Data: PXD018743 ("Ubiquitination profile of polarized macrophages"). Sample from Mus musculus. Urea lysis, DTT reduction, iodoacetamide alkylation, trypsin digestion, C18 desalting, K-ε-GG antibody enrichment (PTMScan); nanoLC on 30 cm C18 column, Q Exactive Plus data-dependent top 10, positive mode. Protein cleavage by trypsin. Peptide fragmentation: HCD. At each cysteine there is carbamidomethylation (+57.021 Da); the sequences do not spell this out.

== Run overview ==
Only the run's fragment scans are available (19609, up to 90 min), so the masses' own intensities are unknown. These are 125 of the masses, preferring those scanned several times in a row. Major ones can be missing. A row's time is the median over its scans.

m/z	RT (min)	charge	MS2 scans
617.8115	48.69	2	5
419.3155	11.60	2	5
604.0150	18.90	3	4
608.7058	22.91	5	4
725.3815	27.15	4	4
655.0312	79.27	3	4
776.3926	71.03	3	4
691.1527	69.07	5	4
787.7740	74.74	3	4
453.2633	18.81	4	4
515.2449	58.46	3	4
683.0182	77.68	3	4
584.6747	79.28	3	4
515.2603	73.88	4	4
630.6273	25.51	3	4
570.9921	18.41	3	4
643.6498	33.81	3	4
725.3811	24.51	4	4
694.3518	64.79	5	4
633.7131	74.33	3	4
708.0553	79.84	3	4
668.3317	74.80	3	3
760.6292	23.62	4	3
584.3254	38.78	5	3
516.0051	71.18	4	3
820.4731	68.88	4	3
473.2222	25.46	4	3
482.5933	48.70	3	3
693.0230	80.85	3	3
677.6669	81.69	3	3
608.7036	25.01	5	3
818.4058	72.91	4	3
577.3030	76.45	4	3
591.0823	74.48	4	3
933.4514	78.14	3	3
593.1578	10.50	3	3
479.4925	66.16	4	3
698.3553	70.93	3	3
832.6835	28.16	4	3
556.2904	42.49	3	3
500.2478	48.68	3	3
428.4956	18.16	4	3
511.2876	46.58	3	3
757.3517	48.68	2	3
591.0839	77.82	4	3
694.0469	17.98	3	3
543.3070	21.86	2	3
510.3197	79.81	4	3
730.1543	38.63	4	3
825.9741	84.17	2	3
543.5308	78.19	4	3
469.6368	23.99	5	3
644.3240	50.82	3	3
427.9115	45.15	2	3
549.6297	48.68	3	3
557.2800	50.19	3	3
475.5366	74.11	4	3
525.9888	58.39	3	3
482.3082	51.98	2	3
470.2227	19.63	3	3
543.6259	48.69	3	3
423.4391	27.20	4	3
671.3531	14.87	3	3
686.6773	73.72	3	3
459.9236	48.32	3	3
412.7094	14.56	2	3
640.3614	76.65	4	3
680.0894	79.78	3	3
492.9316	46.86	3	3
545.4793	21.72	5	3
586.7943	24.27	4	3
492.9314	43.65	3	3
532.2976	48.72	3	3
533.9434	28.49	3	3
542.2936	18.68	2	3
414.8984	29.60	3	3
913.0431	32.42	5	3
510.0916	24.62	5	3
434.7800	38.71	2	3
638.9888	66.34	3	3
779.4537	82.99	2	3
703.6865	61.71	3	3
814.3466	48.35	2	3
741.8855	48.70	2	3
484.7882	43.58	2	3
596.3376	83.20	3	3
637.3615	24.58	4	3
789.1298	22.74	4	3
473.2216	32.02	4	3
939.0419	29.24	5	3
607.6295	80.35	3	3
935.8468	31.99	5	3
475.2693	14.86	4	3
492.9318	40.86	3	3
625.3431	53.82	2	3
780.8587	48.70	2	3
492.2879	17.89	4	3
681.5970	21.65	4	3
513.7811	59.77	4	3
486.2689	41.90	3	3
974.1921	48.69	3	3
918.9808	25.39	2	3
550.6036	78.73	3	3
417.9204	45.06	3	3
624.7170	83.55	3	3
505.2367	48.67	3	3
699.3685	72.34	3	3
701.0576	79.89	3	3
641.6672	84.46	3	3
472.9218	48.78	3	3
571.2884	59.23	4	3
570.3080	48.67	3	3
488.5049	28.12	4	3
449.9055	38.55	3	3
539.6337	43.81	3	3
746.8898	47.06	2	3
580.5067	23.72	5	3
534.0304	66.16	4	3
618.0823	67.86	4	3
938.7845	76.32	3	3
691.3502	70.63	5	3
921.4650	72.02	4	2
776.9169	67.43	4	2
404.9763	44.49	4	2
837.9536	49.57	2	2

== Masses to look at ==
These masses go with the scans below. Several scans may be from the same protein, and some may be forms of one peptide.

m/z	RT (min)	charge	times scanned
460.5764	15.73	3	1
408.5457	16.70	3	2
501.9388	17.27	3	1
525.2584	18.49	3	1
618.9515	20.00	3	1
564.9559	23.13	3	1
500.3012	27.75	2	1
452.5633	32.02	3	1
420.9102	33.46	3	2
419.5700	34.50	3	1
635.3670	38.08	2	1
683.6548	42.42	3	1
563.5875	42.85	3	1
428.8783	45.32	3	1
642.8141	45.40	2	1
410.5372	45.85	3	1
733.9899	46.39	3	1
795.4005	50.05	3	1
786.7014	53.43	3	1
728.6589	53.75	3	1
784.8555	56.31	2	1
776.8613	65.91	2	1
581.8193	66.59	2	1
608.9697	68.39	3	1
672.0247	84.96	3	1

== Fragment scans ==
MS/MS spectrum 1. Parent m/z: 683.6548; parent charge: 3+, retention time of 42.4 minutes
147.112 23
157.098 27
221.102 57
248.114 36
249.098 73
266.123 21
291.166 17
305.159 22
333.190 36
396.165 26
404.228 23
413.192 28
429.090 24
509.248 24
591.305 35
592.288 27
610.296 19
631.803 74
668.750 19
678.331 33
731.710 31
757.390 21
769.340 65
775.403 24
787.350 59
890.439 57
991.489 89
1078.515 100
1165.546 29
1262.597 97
Top hit: QHFLTCPSSTDEK[+114.0429]AWK 99%
From: Sorting nexin-18 (Snx18, Q91ZR2)
Annotation:
| m/z | ion |
|---|---|
| 147.112 | y1 +K |
| 333.190 | y2 +W |
| 404.228 | y3 +A |
| 775.403 | y5 +EK[+114.0429] |
| 890.439 | y6 +D |
| 991.489 | y7 +T |
| 1078.515 | y8 +S |
| 1165.546 | y9 +S |
| 1262.597 | y10 +P |
| 631.803 | y10^2+ |
| 266.123 | b2 +QH |
| 413.192 | b3 +F |
| 787.350 | b6 +LTC |
| 757.390 | y5-H2O |
| 248.114 | b2-H2O |
| 249.098 | b2-NH3 |
| 396.165 | b3-NH3 |
| 509.248 | b4-NH3 |
| 610.296 | b5-NH3 |
| 305.159 | b5-H2O^2+ |
| 769.340 | b6-H2O |

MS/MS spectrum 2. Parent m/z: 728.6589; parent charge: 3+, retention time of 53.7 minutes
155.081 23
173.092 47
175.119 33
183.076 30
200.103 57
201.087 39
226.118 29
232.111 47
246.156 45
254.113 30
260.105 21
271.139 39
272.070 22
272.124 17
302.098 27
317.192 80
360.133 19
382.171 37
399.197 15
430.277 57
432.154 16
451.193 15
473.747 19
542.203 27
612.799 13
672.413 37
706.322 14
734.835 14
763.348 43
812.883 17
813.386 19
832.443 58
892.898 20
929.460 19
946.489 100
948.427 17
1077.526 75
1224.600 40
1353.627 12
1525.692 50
Top hit: EAAQCVGDEFMNCK[+114.0429]LAAR 99%
From: Sorting nexin-8 (Snx8, Q8CFD4)
Annotation:
| m/z | ion |
|---|---|
| 175.119 | y1 +R |
| 246.156 | y2 +A |
| 317.192 | y3 +A |
| 430.277 | y4 +L |
| 672.413 | y5 +K[+114.0429] |
| 832.443 | y6 +C |
| 946.489 | y7 +N |
| 473.747 | y7^2+ |
| 1077.526 | y8 +M |
| 1224.600 | y9 +F |
| 612.799 | y9^2+ |
| 1353.627 | y10 +E |
| 734.835 | y11^2+ +D |
| 1525.692 | y12 +G |
| 763.348 | y12^2+ |
| 812.883 | y13^2+ +V |
| 892.898 | y14^2+ +C |
| 201.087 | b2 +EA |
| 272.124 | b3 +A |
| 929.460 | y7-NH3 |
| 183.076 | b2-H2O |
| 254.113 | b3-H2O |
| 382.171 | b4-H2O |
| 542.203 | b5-H2O |
| 173.092 | a2 |
| 200.103 | int. AQ |
| 232.111 | int. CV-CO |
| 260.105 | int. CV |
| 271.139 | int. AAQ |
| 302.098 | int. GDE |
| 360.133 | int. AQC |
| 432.154 | int. CVGD |
| 813.386 | y13^2+ isotope |

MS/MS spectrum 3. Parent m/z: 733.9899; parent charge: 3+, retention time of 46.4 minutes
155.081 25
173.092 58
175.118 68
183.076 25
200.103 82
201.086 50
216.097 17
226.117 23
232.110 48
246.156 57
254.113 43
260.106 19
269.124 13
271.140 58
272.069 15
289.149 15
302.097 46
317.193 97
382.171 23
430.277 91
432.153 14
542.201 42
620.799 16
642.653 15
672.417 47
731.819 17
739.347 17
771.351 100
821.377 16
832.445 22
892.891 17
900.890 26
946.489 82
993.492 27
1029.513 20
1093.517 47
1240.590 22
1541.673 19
Compared with scan 2, this peptide measures about 15.99 Da heavier. The peaks in common include scan 2's b2, y1, y2, y3, y4, y5, y6 and y7. Moved by the same mass, divided by the ion's charge: that scan's y8 to 1093.517, y9 to 1240.590, y9^2+ to 620.799, y12 to 1541.673, y12^2+ to 771.351.
Top hit: EAAQCVGDEFM[+15.9949]NCK[+114.0429]LAAR 99%
From: Sorting nexin-8 (Snx8, Q8CFD4)
Annotation:
| m/z | ion |
|---|---|
| 175.118 | y1 +R |
| 246.156 | y2 +A |
| 317.193 | y3 +A |
| 430.277 | y4 +L |
| 672.417 | y5 +K[+114.0429] |
| 832.445 | y6 +C |
| 946.489 | y7 +N |
| 1093.517 | y8 +M[+15.9949] |
| 1240.590 | y9 +F |
| 620.799 | y9^2+ |
| 1541.673 | y12 +GDE |
| 771.351 | y12^2+ |
| 900.890 | y14^2+ +CV |
| 201.086 | b2 +EA |
| 739.347 | y12-CH4SO^2+ |
| 183.076 | b2-H2O |
| 254.113 | b3-H2O |
| 382.171 | b4-H2O |
| 542.201 | b5-H2O |
| 173.092 | a2 |
| 200.103 | int. AQ |
| 232.110 | int. CV-CO |
| 260.106 | int. CV |
| 271.140 | int. AAQ |
| 302.097 | int. GDE |
| 432.153 | int. CVGD |

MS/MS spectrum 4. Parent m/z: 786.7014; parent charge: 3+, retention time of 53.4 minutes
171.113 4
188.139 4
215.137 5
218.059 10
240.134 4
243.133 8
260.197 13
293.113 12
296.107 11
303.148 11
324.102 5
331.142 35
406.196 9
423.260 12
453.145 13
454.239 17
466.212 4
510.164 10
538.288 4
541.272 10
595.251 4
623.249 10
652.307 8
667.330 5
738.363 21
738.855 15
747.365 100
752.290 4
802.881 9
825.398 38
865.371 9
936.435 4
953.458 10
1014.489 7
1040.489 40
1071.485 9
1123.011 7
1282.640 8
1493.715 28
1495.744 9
Top hit: LGCYELEPNK[+114.0429]SQSAEDYLK 99%
From: Ubinuclein-2 (Ubn2, Q80WC1)
Annotation:
| m/z | ion |
|---|---|
| 260.197 | y2 +LK |
| 423.260 | y3 +Y |
| 538.288 | y4 +D |
| 667.330 | y5 +E |
| 738.363 | y6 +A |
| 825.398 | y7 +S |
| 953.458 | y8 +Q |
| 1040.489 | y9 +S |
| 1282.640 | y10 +K[+114.0429] |
| 1493.715 | y12 +PN |
| 747.365 | y12^2+ |
| 1014.489 | y16^2+ |
| 1123.011 | y18^2+ +GC |
| 171.113 | b2 +LG |
| 331.142 | b3 +C |
| 623.249 | b5 +YE |
| 865.371 | b7 +LE |
| 936.435 | y8-NH3 |
| 738.855 | y12-NH3^2+ |
| 802.881 | y13-H2O^2+ |
| 303.148 | a3 |
| 595.251 | a5 |
| 215.137 | int. EL-CO |
| 218.059 | int. GC |
| 243.133 | int. EL |
| 293.113 | int. YE |
| 296.107 | int. CY-CO |
| 324.102 | int. CY |
| 406.196 | int. YEL |
| 453.145 | int. CYE |
| 454.239 | int. PNK[+114.0429] |
| 510.164 | int. GCYE |
| 541.272 | int. PNK[+114.0429]S |

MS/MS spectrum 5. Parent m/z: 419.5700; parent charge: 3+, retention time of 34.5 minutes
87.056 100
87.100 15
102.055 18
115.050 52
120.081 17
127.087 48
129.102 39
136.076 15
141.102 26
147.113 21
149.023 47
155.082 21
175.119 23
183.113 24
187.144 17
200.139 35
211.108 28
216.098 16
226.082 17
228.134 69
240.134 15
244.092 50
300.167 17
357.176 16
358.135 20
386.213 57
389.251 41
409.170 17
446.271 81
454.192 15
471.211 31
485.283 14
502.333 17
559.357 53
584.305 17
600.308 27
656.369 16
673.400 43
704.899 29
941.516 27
Top hit: LNENINLGK[+114.0429]K 99%
From: E3 ubiquitin-protein ligase MYLIP (Mylip, Q8BM54)
Annotation:
| m/z | ion |
|---|---|
| 147.113 | y1 +K |
| 389.251 | y2 +K[+114.0429] |
| 446.271 | y3 +G |
| 559.357 | y4 +L |
| 673.400 | y5 +N |
| 228.134 | b2 +LN |
| 357.176 | b3 +E |
| 584.305 | b5 +NI |
| 129.102 | y1-H2O |
| 656.369 | y5-NH3 |
| 211.108 | b2-NH3 |
| 454.192 | b4-NH3 |
| 200.139 | a2 |
| 358.135 | int. NEN |
| 87.056 | imm N |
| 102.055 | imm E |

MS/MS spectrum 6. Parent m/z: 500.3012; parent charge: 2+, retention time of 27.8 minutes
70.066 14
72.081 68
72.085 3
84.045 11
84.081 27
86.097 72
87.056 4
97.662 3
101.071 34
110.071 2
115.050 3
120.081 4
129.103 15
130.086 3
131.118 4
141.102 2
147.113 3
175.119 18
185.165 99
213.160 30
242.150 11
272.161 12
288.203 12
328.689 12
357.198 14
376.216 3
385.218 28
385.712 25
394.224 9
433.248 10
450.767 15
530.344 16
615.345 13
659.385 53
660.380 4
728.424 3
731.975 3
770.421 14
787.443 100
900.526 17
Top hit: VLQEK[+114.0429]LR 99%
From: E3 ubiquitin-protein ligase MYLIP (Mylip, Q8BM54)
Annotation:
| m/z | ion |
|---|---|
| 175.119 | y1 +R |
| 288.203 | y2 +L |
| 530.344 | y3 +K[+114.0429] |
| 659.385 | y4 +E |
| 787.443 | y5 +Q |
| 394.224 | y5^2+ |
| 900.526 | y6 +L |
| 450.767 | y6^2+ |
| 213.160 | b2 +VL |
| 770.421 | y5-NH3 |
| 385.218 | y5-H2O^2+ |
| 385.712 | y5-NH3^2+ |
| 185.165 | a2 |
| 242.150 | int. LQ |
| 72.081 | imm V |
| 84.045 | imm E-H2O |
| 86.097 | imm L/I |
| 101.071 | imm Q |

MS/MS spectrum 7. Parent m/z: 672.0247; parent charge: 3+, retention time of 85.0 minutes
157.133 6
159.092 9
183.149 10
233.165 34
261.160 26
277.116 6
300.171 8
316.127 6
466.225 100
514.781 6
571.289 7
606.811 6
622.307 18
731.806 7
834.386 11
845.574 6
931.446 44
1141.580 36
Top hit: LFEWLLAPLPPDHFYR 90%
From: Ribosomal oxygenase 1 (Riox1, Q9JJF3)
Annotation:
| m/z | ion |
|---|---|
| 622.307 | y4 |
| 834.386 | y6 +PD |
| 931.446 | y7 +P |
| 466.225 | y7^2+ |
| 1141.580 | y9 +PL |
| 571.289 | y9^2+ |
| 606.811 | y10^2+ +A |
| 261.160 | b2 +LF |
| 233.165 | a2 |
| 277.116 | int. FE |
| 300.171 | int. WL |
| 316.127 | int. EW |
| 159.092 | imm W |

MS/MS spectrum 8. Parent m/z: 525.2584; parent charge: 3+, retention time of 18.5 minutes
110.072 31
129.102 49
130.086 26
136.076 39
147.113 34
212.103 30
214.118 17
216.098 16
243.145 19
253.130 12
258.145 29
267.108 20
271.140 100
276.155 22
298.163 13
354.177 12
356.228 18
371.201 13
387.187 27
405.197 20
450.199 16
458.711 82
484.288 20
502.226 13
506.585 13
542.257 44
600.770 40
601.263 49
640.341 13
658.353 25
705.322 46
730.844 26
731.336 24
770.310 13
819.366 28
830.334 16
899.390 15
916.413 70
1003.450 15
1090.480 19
Top hit: IK[+114.0429]QSSPNYHEEK 99%
From: RNA polymerase II elongation factor ELL2 (Ell2, Q3UKU1)
Annotation:
| m/z | ion |
|---|---|
| 147.113 | y1 +K |
| 276.155 | y2 +E |
| 405.197 | y3 +E |
| 542.257 | y4 +H |
| 705.322 | y5 +Y |
| 819.366 | y6 +N |
| 916.413 | y7 +P |
| 458.711 | y7^2+ |
| 1003.450 | y8 +S |
| 502.226 | y8^2+ |
| 1090.480 | y9 +S |
| 730.844 | y11^2+ +K[+114.0429]Q |
| 356.228 | b2 +IK[+114.0429] |
| 484.288 | b3 +Q |
| 658.353 | b5 +SS |
| 129.102 | y1-H2O |
| 130.086 | y1-NH3 |
| 258.145 | y2-H2O |
| 387.187 | y3-H2O |
| 899.390 | y7-NH3 |
| 450.199 | y7-NH3^2+ |
| 600.770 | y10-H2O^2+ |
| 601.263 | y10-NH3^2+ |
| 640.341 | b5-H2O |
| 212.103 | int. PN |
| 216.098 | int. QS |
| 267.108 | int. HE |
| 371.201 | int. K[+114.0429]Q |
| 770.310 | int. PNYHEE |
| 110.072 | imm H |
| 136.076 | imm Y |

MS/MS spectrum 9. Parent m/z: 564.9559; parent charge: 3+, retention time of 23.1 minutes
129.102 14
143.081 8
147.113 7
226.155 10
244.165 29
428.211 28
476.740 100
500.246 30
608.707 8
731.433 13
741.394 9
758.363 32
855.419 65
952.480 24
Top hit: AAVK[+114.0429]QEPPGDSSPAPK 90%
From: Class E basic helix-loop-helix protein 41 (Bhlhe41, Q99PV5)
Annotation:
| m/z | ion |
|---|---|
| 147.113 | y1 +K |
| 244.165 | y2 +P |
| 758.363 | y8 |
| 855.419 | y9 +P |
| 428.211 | y9^2+ |
| 952.480 | y10 +P |
| 476.740 | y10^2+ |
| 143.081 | b2 +AA |
| 741.394 | b6 |
| 129.102 | y1-H2O |
| 226.155 | y2-H2O |
| 500.246 | int. K[+114.0429]QE |

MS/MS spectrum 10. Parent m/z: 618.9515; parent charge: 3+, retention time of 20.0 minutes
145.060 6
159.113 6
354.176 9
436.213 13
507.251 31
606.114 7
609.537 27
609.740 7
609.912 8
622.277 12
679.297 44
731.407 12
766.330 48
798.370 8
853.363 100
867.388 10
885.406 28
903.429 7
Top hit: EK[+114.0429]VGSGGSSVSSGDASSSR 90%
From: E3 ubiquitin-protein ligase TRIM41 (Trim41, Q5NCC3)
Annotation:
| m/z | ion |
|---|---|
| 436.213 | y4 |
| 507.251 | y5 +A |
| 622.277 | y6 +D |
| 679.297 | y7 +G |
| 766.330 | y8 +S |
| 853.363 | y9 +S |
| 354.176 | b2-H2O |
| 798.370 | b8-H2O |
| 885.406 | b9-H2O |
| 145.060 | int. GS |

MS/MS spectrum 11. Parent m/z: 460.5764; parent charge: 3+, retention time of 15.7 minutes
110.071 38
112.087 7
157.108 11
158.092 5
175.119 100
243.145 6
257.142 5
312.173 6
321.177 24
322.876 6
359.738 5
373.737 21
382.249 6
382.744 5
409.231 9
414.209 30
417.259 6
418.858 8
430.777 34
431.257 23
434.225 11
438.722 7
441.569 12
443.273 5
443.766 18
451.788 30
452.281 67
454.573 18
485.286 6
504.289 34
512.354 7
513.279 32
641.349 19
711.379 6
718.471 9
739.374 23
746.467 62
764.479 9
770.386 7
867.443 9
Top hit: RQEVPEHSK[+114.0429]R 99%
From: E3 ubiquitin-protein ligase TRIM41 (Trim41, Q5NCC3)
Annotation:
| m/z | ion |
|---|---|
| 175.119 | y1 +R |
| 417.259 | y2 +K[+114.0429] |
| 504.289 | y3 +S |
| 641.349 | y4 +H |
| 321.177 | y4^2+ |
| 770.386 | y5 +E |
| 867.443 | y6 +P |
| 434.225 | y6^2+ |
| 414.209 | b3 +RQE |
| 513.279 | b4 +V |
| 257.142 | b4^2+ |
| 739.374 | b6 +PE |
| 438.722 | b7^2+ +H |
| 157.108 | y1-H2O |
| 158.092 | y1-NH3 |
| 312.173 | y4-H2O^2+ |
| 485.286 | a4 |
| 711.379 | a6 |
| 454.573 | p-H2O^3+ |
| 110.071 | imm H |
| 112.087 | imm R-NH3 |

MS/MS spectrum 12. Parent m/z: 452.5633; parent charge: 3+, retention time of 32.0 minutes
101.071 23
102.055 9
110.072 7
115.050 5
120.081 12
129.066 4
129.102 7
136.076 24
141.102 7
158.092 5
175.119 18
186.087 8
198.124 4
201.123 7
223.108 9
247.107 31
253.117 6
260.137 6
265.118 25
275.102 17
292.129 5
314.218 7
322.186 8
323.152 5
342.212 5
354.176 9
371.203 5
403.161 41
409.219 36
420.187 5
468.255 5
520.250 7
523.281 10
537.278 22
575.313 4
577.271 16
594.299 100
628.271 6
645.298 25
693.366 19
Top hit: EYQK[+114.0429]VGQSFR 99%
From: Sorting nexin-18 (Snx18, Q91ZR2)
Annotation:
| m/z | ion |
|---|---|
| 175.119 | y1 +R |
| 322.186 | y2 +F |
| 409.219 | y3 +S |
| 537.278 | y4 +Q |
| 594.299 | y5 +G |
| 693.366 | y6 +V |
| 468.255 | y7^2+ +K[+114.0429] |
| 158.092 | y1-NH3 |
| 520.250 | y4-NH3 |
| 260.137 | y4-H2O^2+ |
| 577.271 | y5-NH3 |
| 523.281 | y8-H2O^2+ |
| 275.102 | b2-H2O |
| 403.161 | b3-H2O |
| 645.298 | b4-H2O |
| 323.152 | b4-H2O^2+ |
| 102.055 | a1 |
| 265.118 | a2 |
| 186.087 | int. GQ |
| 292.129 | int. YQ |
| 314.218 | int. K[+114.0429]V-CO |
| 342.212 | int. K[+114.0429]V |
| 371.203 | int. QK[+114.0429] |
| 420.187 | int. GQSF |
| 101.071 | imm Q |
| 120.081 | imm F |
| 136.076 | imm Y |

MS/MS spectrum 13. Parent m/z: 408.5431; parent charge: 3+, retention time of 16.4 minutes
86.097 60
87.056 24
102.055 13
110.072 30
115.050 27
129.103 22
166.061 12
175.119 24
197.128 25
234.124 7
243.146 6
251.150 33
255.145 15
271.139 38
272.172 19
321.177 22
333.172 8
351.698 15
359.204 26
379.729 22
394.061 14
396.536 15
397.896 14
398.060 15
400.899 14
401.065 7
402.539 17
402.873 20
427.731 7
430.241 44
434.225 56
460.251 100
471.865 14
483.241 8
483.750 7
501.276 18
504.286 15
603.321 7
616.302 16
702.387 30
Against scan 11, the neutral mass is about 156.10 Da lighter. Shared peaks include scan 11's y1, y3, y4^2+ and y6^2+.
Top hit: QEVPEHSK[+114.0429]R 55%
From: E3 ubiquitin-protein ligase TRIM41 (Trim41, Q5NCC3), if the peptide is right
Annotation:
| m/z | ion |
|---|---|
| 175.119 | y1 +R |
| 504.286 | y3 +SK[+114.0429] |
| 321.177 | y4^2+ +H |
| 434.225 | y6^2+ +PE |
| 483.750 | y7^2+ +V |
| 402.539 | p-H2O^3+ |
| 402.873 | p-NH3^3+ |
| 102.055 | imm E |
| 110.072 | imm H |

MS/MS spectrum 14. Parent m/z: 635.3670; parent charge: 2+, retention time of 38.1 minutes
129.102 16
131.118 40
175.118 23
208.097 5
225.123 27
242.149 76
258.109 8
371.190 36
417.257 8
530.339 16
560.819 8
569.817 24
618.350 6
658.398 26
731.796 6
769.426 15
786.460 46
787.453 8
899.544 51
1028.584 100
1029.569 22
Top hit: LQELQQLK[+114.0429]R 99%
From: Interferon-induced 35 kDa protein homolog (Ifi35, Q9D8C4)
Annotation:
| m/z | ion |
|---|---|
| 175.118 | y1 +R |
| 417.257 | y2 +K[+114.0429] |
| 530.339 | y3 +L |
| 658.398 | y4 +Q |
| 786.460 | y5 +Q |
| 899.544 | y6 +L |
| 1028.584 | y7 +E |
| 242.149 | b2 +LQ |
| 371.190 | b3 +E |
| 769.426 | y5-NH3 |
| 569.817 | y8-H2O^2+ |
| 225.123 | b2-NH3 |
| 258.109 | int. QE |

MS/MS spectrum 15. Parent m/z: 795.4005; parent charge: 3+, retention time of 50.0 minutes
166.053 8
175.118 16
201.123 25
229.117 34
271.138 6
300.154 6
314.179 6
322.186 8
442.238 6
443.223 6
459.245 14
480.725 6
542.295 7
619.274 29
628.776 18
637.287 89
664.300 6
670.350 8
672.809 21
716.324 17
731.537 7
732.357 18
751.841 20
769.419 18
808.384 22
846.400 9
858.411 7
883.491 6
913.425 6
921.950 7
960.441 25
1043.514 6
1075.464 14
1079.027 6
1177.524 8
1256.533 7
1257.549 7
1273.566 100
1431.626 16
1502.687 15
Top hit: VEAK[+114.0429]QVLASAPTDNNLCHFR 99%
From: Pyrroline-5-carboxylate reductase 3 (Pycr3, Q9DCC4)
Annotation:
| m/z | ion |
|---|---|
| 175.118 | y1 +R |
| 322.186 | y2 +F |
| 459.245 | y3 +H |
| 619.274 | y4 +C |
| 732.357 | y5 +L |
| 846.400 | y6 +N |
| 960.441 | y7 +N |
| 480.725 | y7^2+ |
| 1075.464 | y8 +D |
| 1273.566 | y10 +PT |
| 637.287 | y10^2+ |
| 672.809 | y11^2+ +A |
| 1431.626 | y12 +S |
| 716.324 | y12^2+ |
| 1502.687 | y13 +A |
| 751.841 | y13^2+ |
| 808.384 | y14^2+ +L |
| 921.950 | y16^2+ +QV |
| 229.117 | b2 +VE |
| 300.154 | b3 +A |
| 542.295 | b4 +K[+114.0429] |
| 670.350 | b5 +Q |
| 769.419 | b6 +V |
| 1256.533 | y10-NH3 |
| 628.776 | y10-NH3^2+ |
| 664.300 | y11-NH3^2+ |
| 913.425 | y16-NH3^2+ |
| 201.123 | a2 |
| 314.179 | int. AK[+114.0429] |
| 442.238 | int. AK[+114.0429]Q |
| 443.223 | int. EAK[+114.0429] |

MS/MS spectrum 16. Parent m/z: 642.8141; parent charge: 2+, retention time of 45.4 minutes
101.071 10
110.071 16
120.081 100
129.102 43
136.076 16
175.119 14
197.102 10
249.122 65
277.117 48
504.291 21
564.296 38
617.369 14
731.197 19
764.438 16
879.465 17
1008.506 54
Top hit: FEEDFISK[+114.0429]R 99%
From: Sorting nexin-18 (Snx18, Q91ZR2)
Annotation:
| m/z | ion |
|---|---|
| 175.119 | y1 +R |
| 504.291 | y3 +SK[+114.0429] |
| 617.369 | y4 +I |
| 764.438 | y5 +F |
| 879.465 | y6 +D |
| 1008.506 | y7 +E |
| 277.117 | b2 +FE |
| 249.122 | a2 |
| 120.081 | imm F |

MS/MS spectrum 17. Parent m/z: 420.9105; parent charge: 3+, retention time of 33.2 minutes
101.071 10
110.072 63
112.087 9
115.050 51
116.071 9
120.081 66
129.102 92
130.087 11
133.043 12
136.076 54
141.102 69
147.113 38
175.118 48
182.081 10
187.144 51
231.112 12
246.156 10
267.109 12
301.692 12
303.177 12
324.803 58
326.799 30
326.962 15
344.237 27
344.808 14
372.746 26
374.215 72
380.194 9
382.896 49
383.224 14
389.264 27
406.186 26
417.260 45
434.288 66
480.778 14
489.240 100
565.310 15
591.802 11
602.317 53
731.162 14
Top hit: RFIK[+114.0429]LDAQR 99%
From: RNA polymerase II elongation factor ELL2 (Ell2, Q3UKU1)
Annotation:
| m/z | ion |
|---|---|
| 175.118 | y1 +R |
| 303.177 | y2 +Q |
| 374.215 | y3 +A |
| 489.240 | y4 +D |
| 417.260 | b3 +RFI |
| 389.264 | a3 |
| 101.071 | imm Q |
| 112.087 | imm R-NH3 |
| 120.081 | imm F |

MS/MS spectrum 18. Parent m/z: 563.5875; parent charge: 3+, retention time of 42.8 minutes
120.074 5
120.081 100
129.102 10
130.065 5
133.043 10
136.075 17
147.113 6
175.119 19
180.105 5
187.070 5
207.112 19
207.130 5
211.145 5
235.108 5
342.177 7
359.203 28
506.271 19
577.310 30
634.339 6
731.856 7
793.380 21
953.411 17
Top hit: FSCK[+114.0429]VCSEAFPSR 99%
From: Zinc finger protein 335 (Znf335, A2A5K6)
Annotation:
| m/z | ion |
|---|---|
| 175.119 | y1 +R |
| 359.203 | y3 +PS |
| 180.105 | y3^2+ |
| 506.271 | y4 +F |
| 577.310 | y5 +A |
| 793.380 | y7 +SE |
| 953.411 | y8 +C |
| 235.108 | b2 +FS |
| 342.177 | y3-NH3 |
| 207.112 | a2 |
| 120.081 | imm F |
| 133.043 | imm C(cam) |

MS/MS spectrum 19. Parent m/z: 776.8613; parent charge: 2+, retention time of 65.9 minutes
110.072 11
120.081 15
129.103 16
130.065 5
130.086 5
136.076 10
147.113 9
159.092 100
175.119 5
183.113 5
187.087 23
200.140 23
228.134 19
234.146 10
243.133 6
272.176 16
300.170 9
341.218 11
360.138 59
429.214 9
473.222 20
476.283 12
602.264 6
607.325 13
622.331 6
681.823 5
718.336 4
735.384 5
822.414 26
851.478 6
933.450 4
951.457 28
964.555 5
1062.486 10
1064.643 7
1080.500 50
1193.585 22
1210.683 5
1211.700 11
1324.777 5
Top hit: [+42.0106]-MWLEESQMK[+114.0429]SK 99%
From: C-type lectin domain family 4 member D (Clec4d, Q9Z2H6)
Annotation:
| m/z | ion |
|---|---|
| 147.113 | y1 +K |
| 234.146 | y2 +S |
| 476.283 | y3 +K[+114.0429] |
| 607.325 | y4 +M |
| 735.384 | y5 +Q |
| 822.414 | y6 +S |
| 951.457 | y7 +E |
| 1080.500 | y8 +E |
| 1193.585 | y9 +L |
| 360.138 | b2 +[+42.0106]-MW |
| 473.222 | b3 +L |
| 602.264 | b4 +E |
| 129.103 | y1-H2O |
| 130.086 | y1-NH3 |
| 933.450 | y7-H2O |
| 1062.486 | y8-H2O |
| 681.823 | y10-NH3^2+ |
| 243.133 | int. LE |
| 272.176 | int. WL-CO |
| 300.170 | int. WL |
| 429.214 | int. WLE |
| 159.092 | imm W |

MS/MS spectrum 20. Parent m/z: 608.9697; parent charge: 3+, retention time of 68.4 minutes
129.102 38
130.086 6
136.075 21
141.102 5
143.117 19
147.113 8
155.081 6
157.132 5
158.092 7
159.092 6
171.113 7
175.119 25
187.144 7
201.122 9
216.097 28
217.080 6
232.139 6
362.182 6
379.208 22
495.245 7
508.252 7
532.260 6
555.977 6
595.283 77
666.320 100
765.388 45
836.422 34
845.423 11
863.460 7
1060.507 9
Top hit: SQMK[+114.0429]SELAAVASEFGR 99%
From: E3 ubiquitin-protein ligase TRIM41 (Trim41, Q5NCC3)
Annotation:
| m/z | ion |
|---|---|
| 175.119 | y1 +R |
| 232.139 | y2 +G |
| 379.208 | y3 +F |
| 508.252 | y4 +E |
| 595.283 | y5 +S |
| 666.320 | y6 +A |
| 765.388 | y7 +V |
| 836.422 | y8 +A |
| 216.097 | b2 +SQ |
| 1060.507 | b9 |
| 158.092 | y1-NH3 |
| 362.182 | y3-NH3 |
| 143.117 | int. AV-CO |
| 171.113 | int. AV |
| 217.080 | int. SE |

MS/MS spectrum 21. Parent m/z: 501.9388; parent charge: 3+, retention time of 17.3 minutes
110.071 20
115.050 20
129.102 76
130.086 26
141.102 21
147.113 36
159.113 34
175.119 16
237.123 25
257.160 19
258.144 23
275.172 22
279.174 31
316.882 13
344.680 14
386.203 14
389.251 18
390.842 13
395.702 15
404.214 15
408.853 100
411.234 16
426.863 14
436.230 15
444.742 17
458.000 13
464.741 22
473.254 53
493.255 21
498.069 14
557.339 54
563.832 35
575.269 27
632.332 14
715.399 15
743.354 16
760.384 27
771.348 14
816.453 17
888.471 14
Top hit: SVHNHLTSAPAK[+114.0429]K 99%
From: Ubinuclein-2 (Ubn2, Q80WC1)
Annotation:
| m/z | ion |
|---|---|
| 147.113 | y1 +K |
| 389.251 | y2 +K[+114.0429] |
| 557.339 | y4 +PA |
| 279.174 | y4^2+ |
| 816.453 | y7 +TSA |
| 575.269 | b5 |
| 344.680 | b6^2+ +L |
| 129.102 | y1-H2O |
| 130.086 | y1-NH3 |
| 386.203 | b7-H2O^2+ |
| 159.113 | a2 |
| 411.234 | int. PAK[+114.0429] |
| 110.071 | imm H |

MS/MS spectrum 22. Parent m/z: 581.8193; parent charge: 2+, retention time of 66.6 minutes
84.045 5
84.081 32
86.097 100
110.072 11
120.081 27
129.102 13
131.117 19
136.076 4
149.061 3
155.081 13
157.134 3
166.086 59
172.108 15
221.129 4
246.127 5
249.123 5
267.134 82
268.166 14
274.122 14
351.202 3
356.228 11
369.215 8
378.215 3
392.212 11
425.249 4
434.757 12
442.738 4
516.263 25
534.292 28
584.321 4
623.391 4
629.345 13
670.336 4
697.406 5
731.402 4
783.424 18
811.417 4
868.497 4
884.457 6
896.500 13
Top hit: ICK[+114.0429]LPGITF 99%
From: C-type lectin domain family 4 member D (Clec4d, Q9Z2H6)
Annotation:
| m/z | ion |
|---|---|
| 166.086 | y1 +F |
| 267.134 | y2 +T |
| 534.292 | y5 +PGI |
| 274.122 | b2 +IC |
| 516.263 | b3 +K[+114.0429] |
| 629.345 | b4 +L |
| 783.424 | b6 +PG |
| 392.212 | b6^2+ |
| 896.500 | b7 +I |
| 249.123 | y2-H2O |
| 246.127 | a2 |
| 155.081 | int. PG |
| 268.166 | int. LPG |
| 356.228 | int. K[+114.0429]L |
| 369.215 | int. PGIT |
| 86.097 | imm L/I |
| 120.081 | imm F |

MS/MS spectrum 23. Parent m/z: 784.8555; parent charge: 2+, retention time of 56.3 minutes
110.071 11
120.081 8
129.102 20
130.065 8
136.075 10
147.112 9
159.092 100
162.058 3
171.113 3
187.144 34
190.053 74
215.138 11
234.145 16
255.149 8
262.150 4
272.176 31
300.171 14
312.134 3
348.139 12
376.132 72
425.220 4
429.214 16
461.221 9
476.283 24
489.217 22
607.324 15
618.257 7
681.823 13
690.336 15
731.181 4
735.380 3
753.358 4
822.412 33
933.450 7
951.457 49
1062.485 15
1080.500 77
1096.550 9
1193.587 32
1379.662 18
Compared with scan 19, this peptide measures about 15.99 Da heavier. The peaks in common include that scan's y2, y3, y4, y5, y6, y7, y8 and y9. Shifted by that mass: that scan's b2 to 376.132, b3 to 489.217, b4 to 618.257.
Top hit: [+42.0106]-M[+15.9949]WLEESQMK[+114.0429]SK 99%
From: C-type lectin domain family 4 member D (Clec4d, Q9Z2H6)
Annotation:
| m/z | ion |
|---|---|
| 147.112 | y1 +K |
| 234.145 | y2 +S |
| 476.283 | y3 +K[+114.0429] |
| 607.324 | y4 +M |
| 735.380 | y5 +Q |
| 822.412 | y6 +S |
| 951.457 | y7 +E |
| 1080.500 | y8 +E |
| 1193.587 | y9 +L |
| 1379.662 | y10 +W |
| 690.336 | y10^2+ |
| 190.053 | b1 +[+42.0106]-M[+15.9949] |
| 376.132 | b2 +W |
| 489.217 | b3 +L |
| 618.257 | b4 +E |
| 129.102 | y1-H2O |
| 933.450 | y7-H2O |
| 1062.485 | y8-H2O |
| 681.823 | y10-NH3^2+ |
| 312.134 | b2-CH4SO |
| 425.220 | b3-CH4SO |
| 162.058 | a1 |
| 348.139 | a2 |
| 461.221 | a3 |
| 272.176 | int. WL-CO |
| 300.171 | int. WL |
| 429.214 | int. WLE |
| 159.092 | imm W |

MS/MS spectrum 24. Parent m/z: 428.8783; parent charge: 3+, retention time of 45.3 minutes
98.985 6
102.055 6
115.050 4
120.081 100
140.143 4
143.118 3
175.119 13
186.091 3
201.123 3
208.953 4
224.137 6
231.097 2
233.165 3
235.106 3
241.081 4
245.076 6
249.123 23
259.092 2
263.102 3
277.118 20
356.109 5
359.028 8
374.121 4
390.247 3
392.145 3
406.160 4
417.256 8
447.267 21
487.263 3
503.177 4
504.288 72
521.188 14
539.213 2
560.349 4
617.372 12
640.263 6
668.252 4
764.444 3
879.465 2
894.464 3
The same neutral mass as scan 16, at another charge and at about the same time. The peaks in common include scan 16's b2, y1, y3, y4, y5 and y6.
Top hit: FEEDFISK[+114.0429]R 99%
From: Sorting nexin-18 (Snx18, Q91ZR2)
Annotation:
| m/z | ion |
|---|---|
| 175.119 | y1 +R |
| 417.256 | y2 +K[+114.0429] |
| 504.288 | y3 +S |
| 617.372 | y4 +I |
| 764.444 | y5 +F |
| 879.465 | y6 +D |
| 277.118 | b2 +FE |
| 406.160 | b3 +E |
| 521.188 | b4 +D |
| 668.252 | b5 +F |
| 487.263 | y3-NH3 |
| 503.177 | b4-H2O |
| 249.123 | a2 |
| 640.263 | a5 |
| 201.123 | int. IS |
| 231.097 | int. EE-CO |
| 235.106 | int. DF-CO |
| 241.081 | int. EE-H2O |
| 245.076 | int. ED |
| 259.092 | int. EE |
| 263.102 | int. DF |
| 356.109 | int. EED-H2O |
| 374.121 | int. EED |
| 392.145 | int. EDF |
| 102.055 | imm E |
| 120.081 | imm F |

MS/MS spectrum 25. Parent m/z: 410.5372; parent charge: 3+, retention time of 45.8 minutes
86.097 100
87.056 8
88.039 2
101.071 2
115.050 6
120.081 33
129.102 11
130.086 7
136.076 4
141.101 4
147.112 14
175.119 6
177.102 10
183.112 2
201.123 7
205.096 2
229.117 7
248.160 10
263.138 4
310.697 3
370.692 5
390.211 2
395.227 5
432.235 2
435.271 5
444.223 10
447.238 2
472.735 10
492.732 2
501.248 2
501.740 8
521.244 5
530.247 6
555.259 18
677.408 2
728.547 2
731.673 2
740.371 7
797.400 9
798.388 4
Top hit: IDGFK[+114.0429]CFTK 99%
From: Sorting nexin-18 (Snx18, Q91ZR2)
Annotation:
| m/z | ion |
|---|---|
| 147.112 | y1 +K |
| 248.160 | y2 +T |
| 395.227 | y3 +F |
| 555.259 | y4 +C |
| 797.400 | y5 +K[+114.0429] |
| 472.735 | y6^2+ +F |
| 501.248 | y7^2+ +G |
| 229.117 | b2 +ID |
| 129.102 | y1-H2O |
| 130.086 | y1-NH3 |
| 492.732 | y7-NH3^2+ |
| 201.123 | a2 |
| 177.102 | int. GF-CO |
| 205.096 | int. GF |
| 390.211 | int. FK[+114.0429] |
| 86.097 | imm L/I |
| 88.039 | imm D |
| 120.081 | imm F |

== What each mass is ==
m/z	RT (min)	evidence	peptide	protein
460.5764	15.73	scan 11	RQEVPEHSK[+114.0429]R	Trim41
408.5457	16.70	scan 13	QEVPEHSK[+114.0429]R (uncertain)	Trim41, if the peptide is right
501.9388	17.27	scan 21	SVHNHLTSAPAK[+114.0429]K	Ubn2
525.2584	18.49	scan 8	IK[+114.0429]QSSPNYHEEK	Ell2
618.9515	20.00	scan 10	EK[+114.0429]VGSGGSSVSSGDASSSR	Trim41
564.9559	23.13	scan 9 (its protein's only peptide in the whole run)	AAVK[+114.0429]QEPPGDSSPAPK	Bhlhe41 (rests on one peptide)
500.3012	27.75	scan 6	VLQEK[+114.0429]LR	Mylip
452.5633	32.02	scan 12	EYQK[+114.0429]VGQSFR	Snx18
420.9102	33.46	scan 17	RFIK[+114.0429]LDAQR	Ell2
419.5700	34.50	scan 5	LNENINLGK[+114.0429]K	Mylip
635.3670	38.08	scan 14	LQELQQLK[+114.0429]R	Ifi35
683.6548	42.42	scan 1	QHFLTCPSSTDEK[+114.0429]AWK	Snx18
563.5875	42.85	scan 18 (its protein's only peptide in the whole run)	FSCK[+114.0429]VCSEAFPSR	Znf335 (rests on one peptide)
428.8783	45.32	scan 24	FEEDFISK[+114.0429]R	Snx18
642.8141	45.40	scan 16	FEEDFISK[+114.0429]R	Snx18
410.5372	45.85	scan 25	IDGFK[+114.0429]CFTK	Snx18
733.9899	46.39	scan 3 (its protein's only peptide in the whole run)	EAAQCVGDEFM[+15.9949]NCK[+114.0429]LAAR	Snx8 (rests on one peptide)
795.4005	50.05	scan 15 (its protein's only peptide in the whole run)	VEAK[+114.0429]QVLASAPTDNNLCHFR	Pycr3 (rests on one peptide)
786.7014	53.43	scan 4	LGCYELEPNK[+114.0429]SQSAEDYLK	Ubn2
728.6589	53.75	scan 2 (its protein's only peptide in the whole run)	EAAQCVGDEFMNCK[+114.0429]LAAR	Snx8 (rests on one peptide)
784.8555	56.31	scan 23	[+42.0106]-M[+15.9949]WLEESQMK[+114.0429]SK	Clec4d
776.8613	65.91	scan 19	[+42.0106]-MWLEESQMK[+114.0429]SK	Clec4d
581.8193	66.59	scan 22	ICK[+114.0429]LPGITF	Clec4d
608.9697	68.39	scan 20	SQMK[+114.0429]SELAAVASEFGR	Trim41
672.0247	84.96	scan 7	LFEWLLAPLPPDHFYR	Riox1

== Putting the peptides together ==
- Scans 1, 12, 16, 24 and 25: 4 peptides of Sorting nexin-18 (Snx18, Q91ZR2). These scans cover residues 334-342, 366-381, 418-426 and 453-462 of its 614 residues.
- Scans 4 and 21: 2 peptides of Ubinuclein-2 (Ubn2, Q80WC1). These scans cover residues 607-625 and 652-664 of its 1314 residues.
- Scans 5 and 6: 2 peptides of E3 ubiquitin-protein ligase MYLIP (Mylip, Q8BM54). These scans cover residues 301-310 and 373-379 of its 445 residues.
- Scans 8 and 17: 2 peptides of RNA polymerase II elongation factor ELL2 (Ell2, Q3UKU1). These scans cover residues 567-575 and 599-610 of its 639 residues.
- Scans 10, 11 and 20: 3 peptides of E3 ubiquitin-protein ligase TRIM41 (Trim41, Q5NCC3). These scans cover residues 304-319, 459-468 and 511-529 of its 630 residues. Scan 13 may belong here too.
- Scans 19, 22 and 23: 2 peptides of C-type lectin domain family 4 member D (Clec4d, Q9Z2H6). These scans cover residues 1-11 and 205-213 of its 219 residues.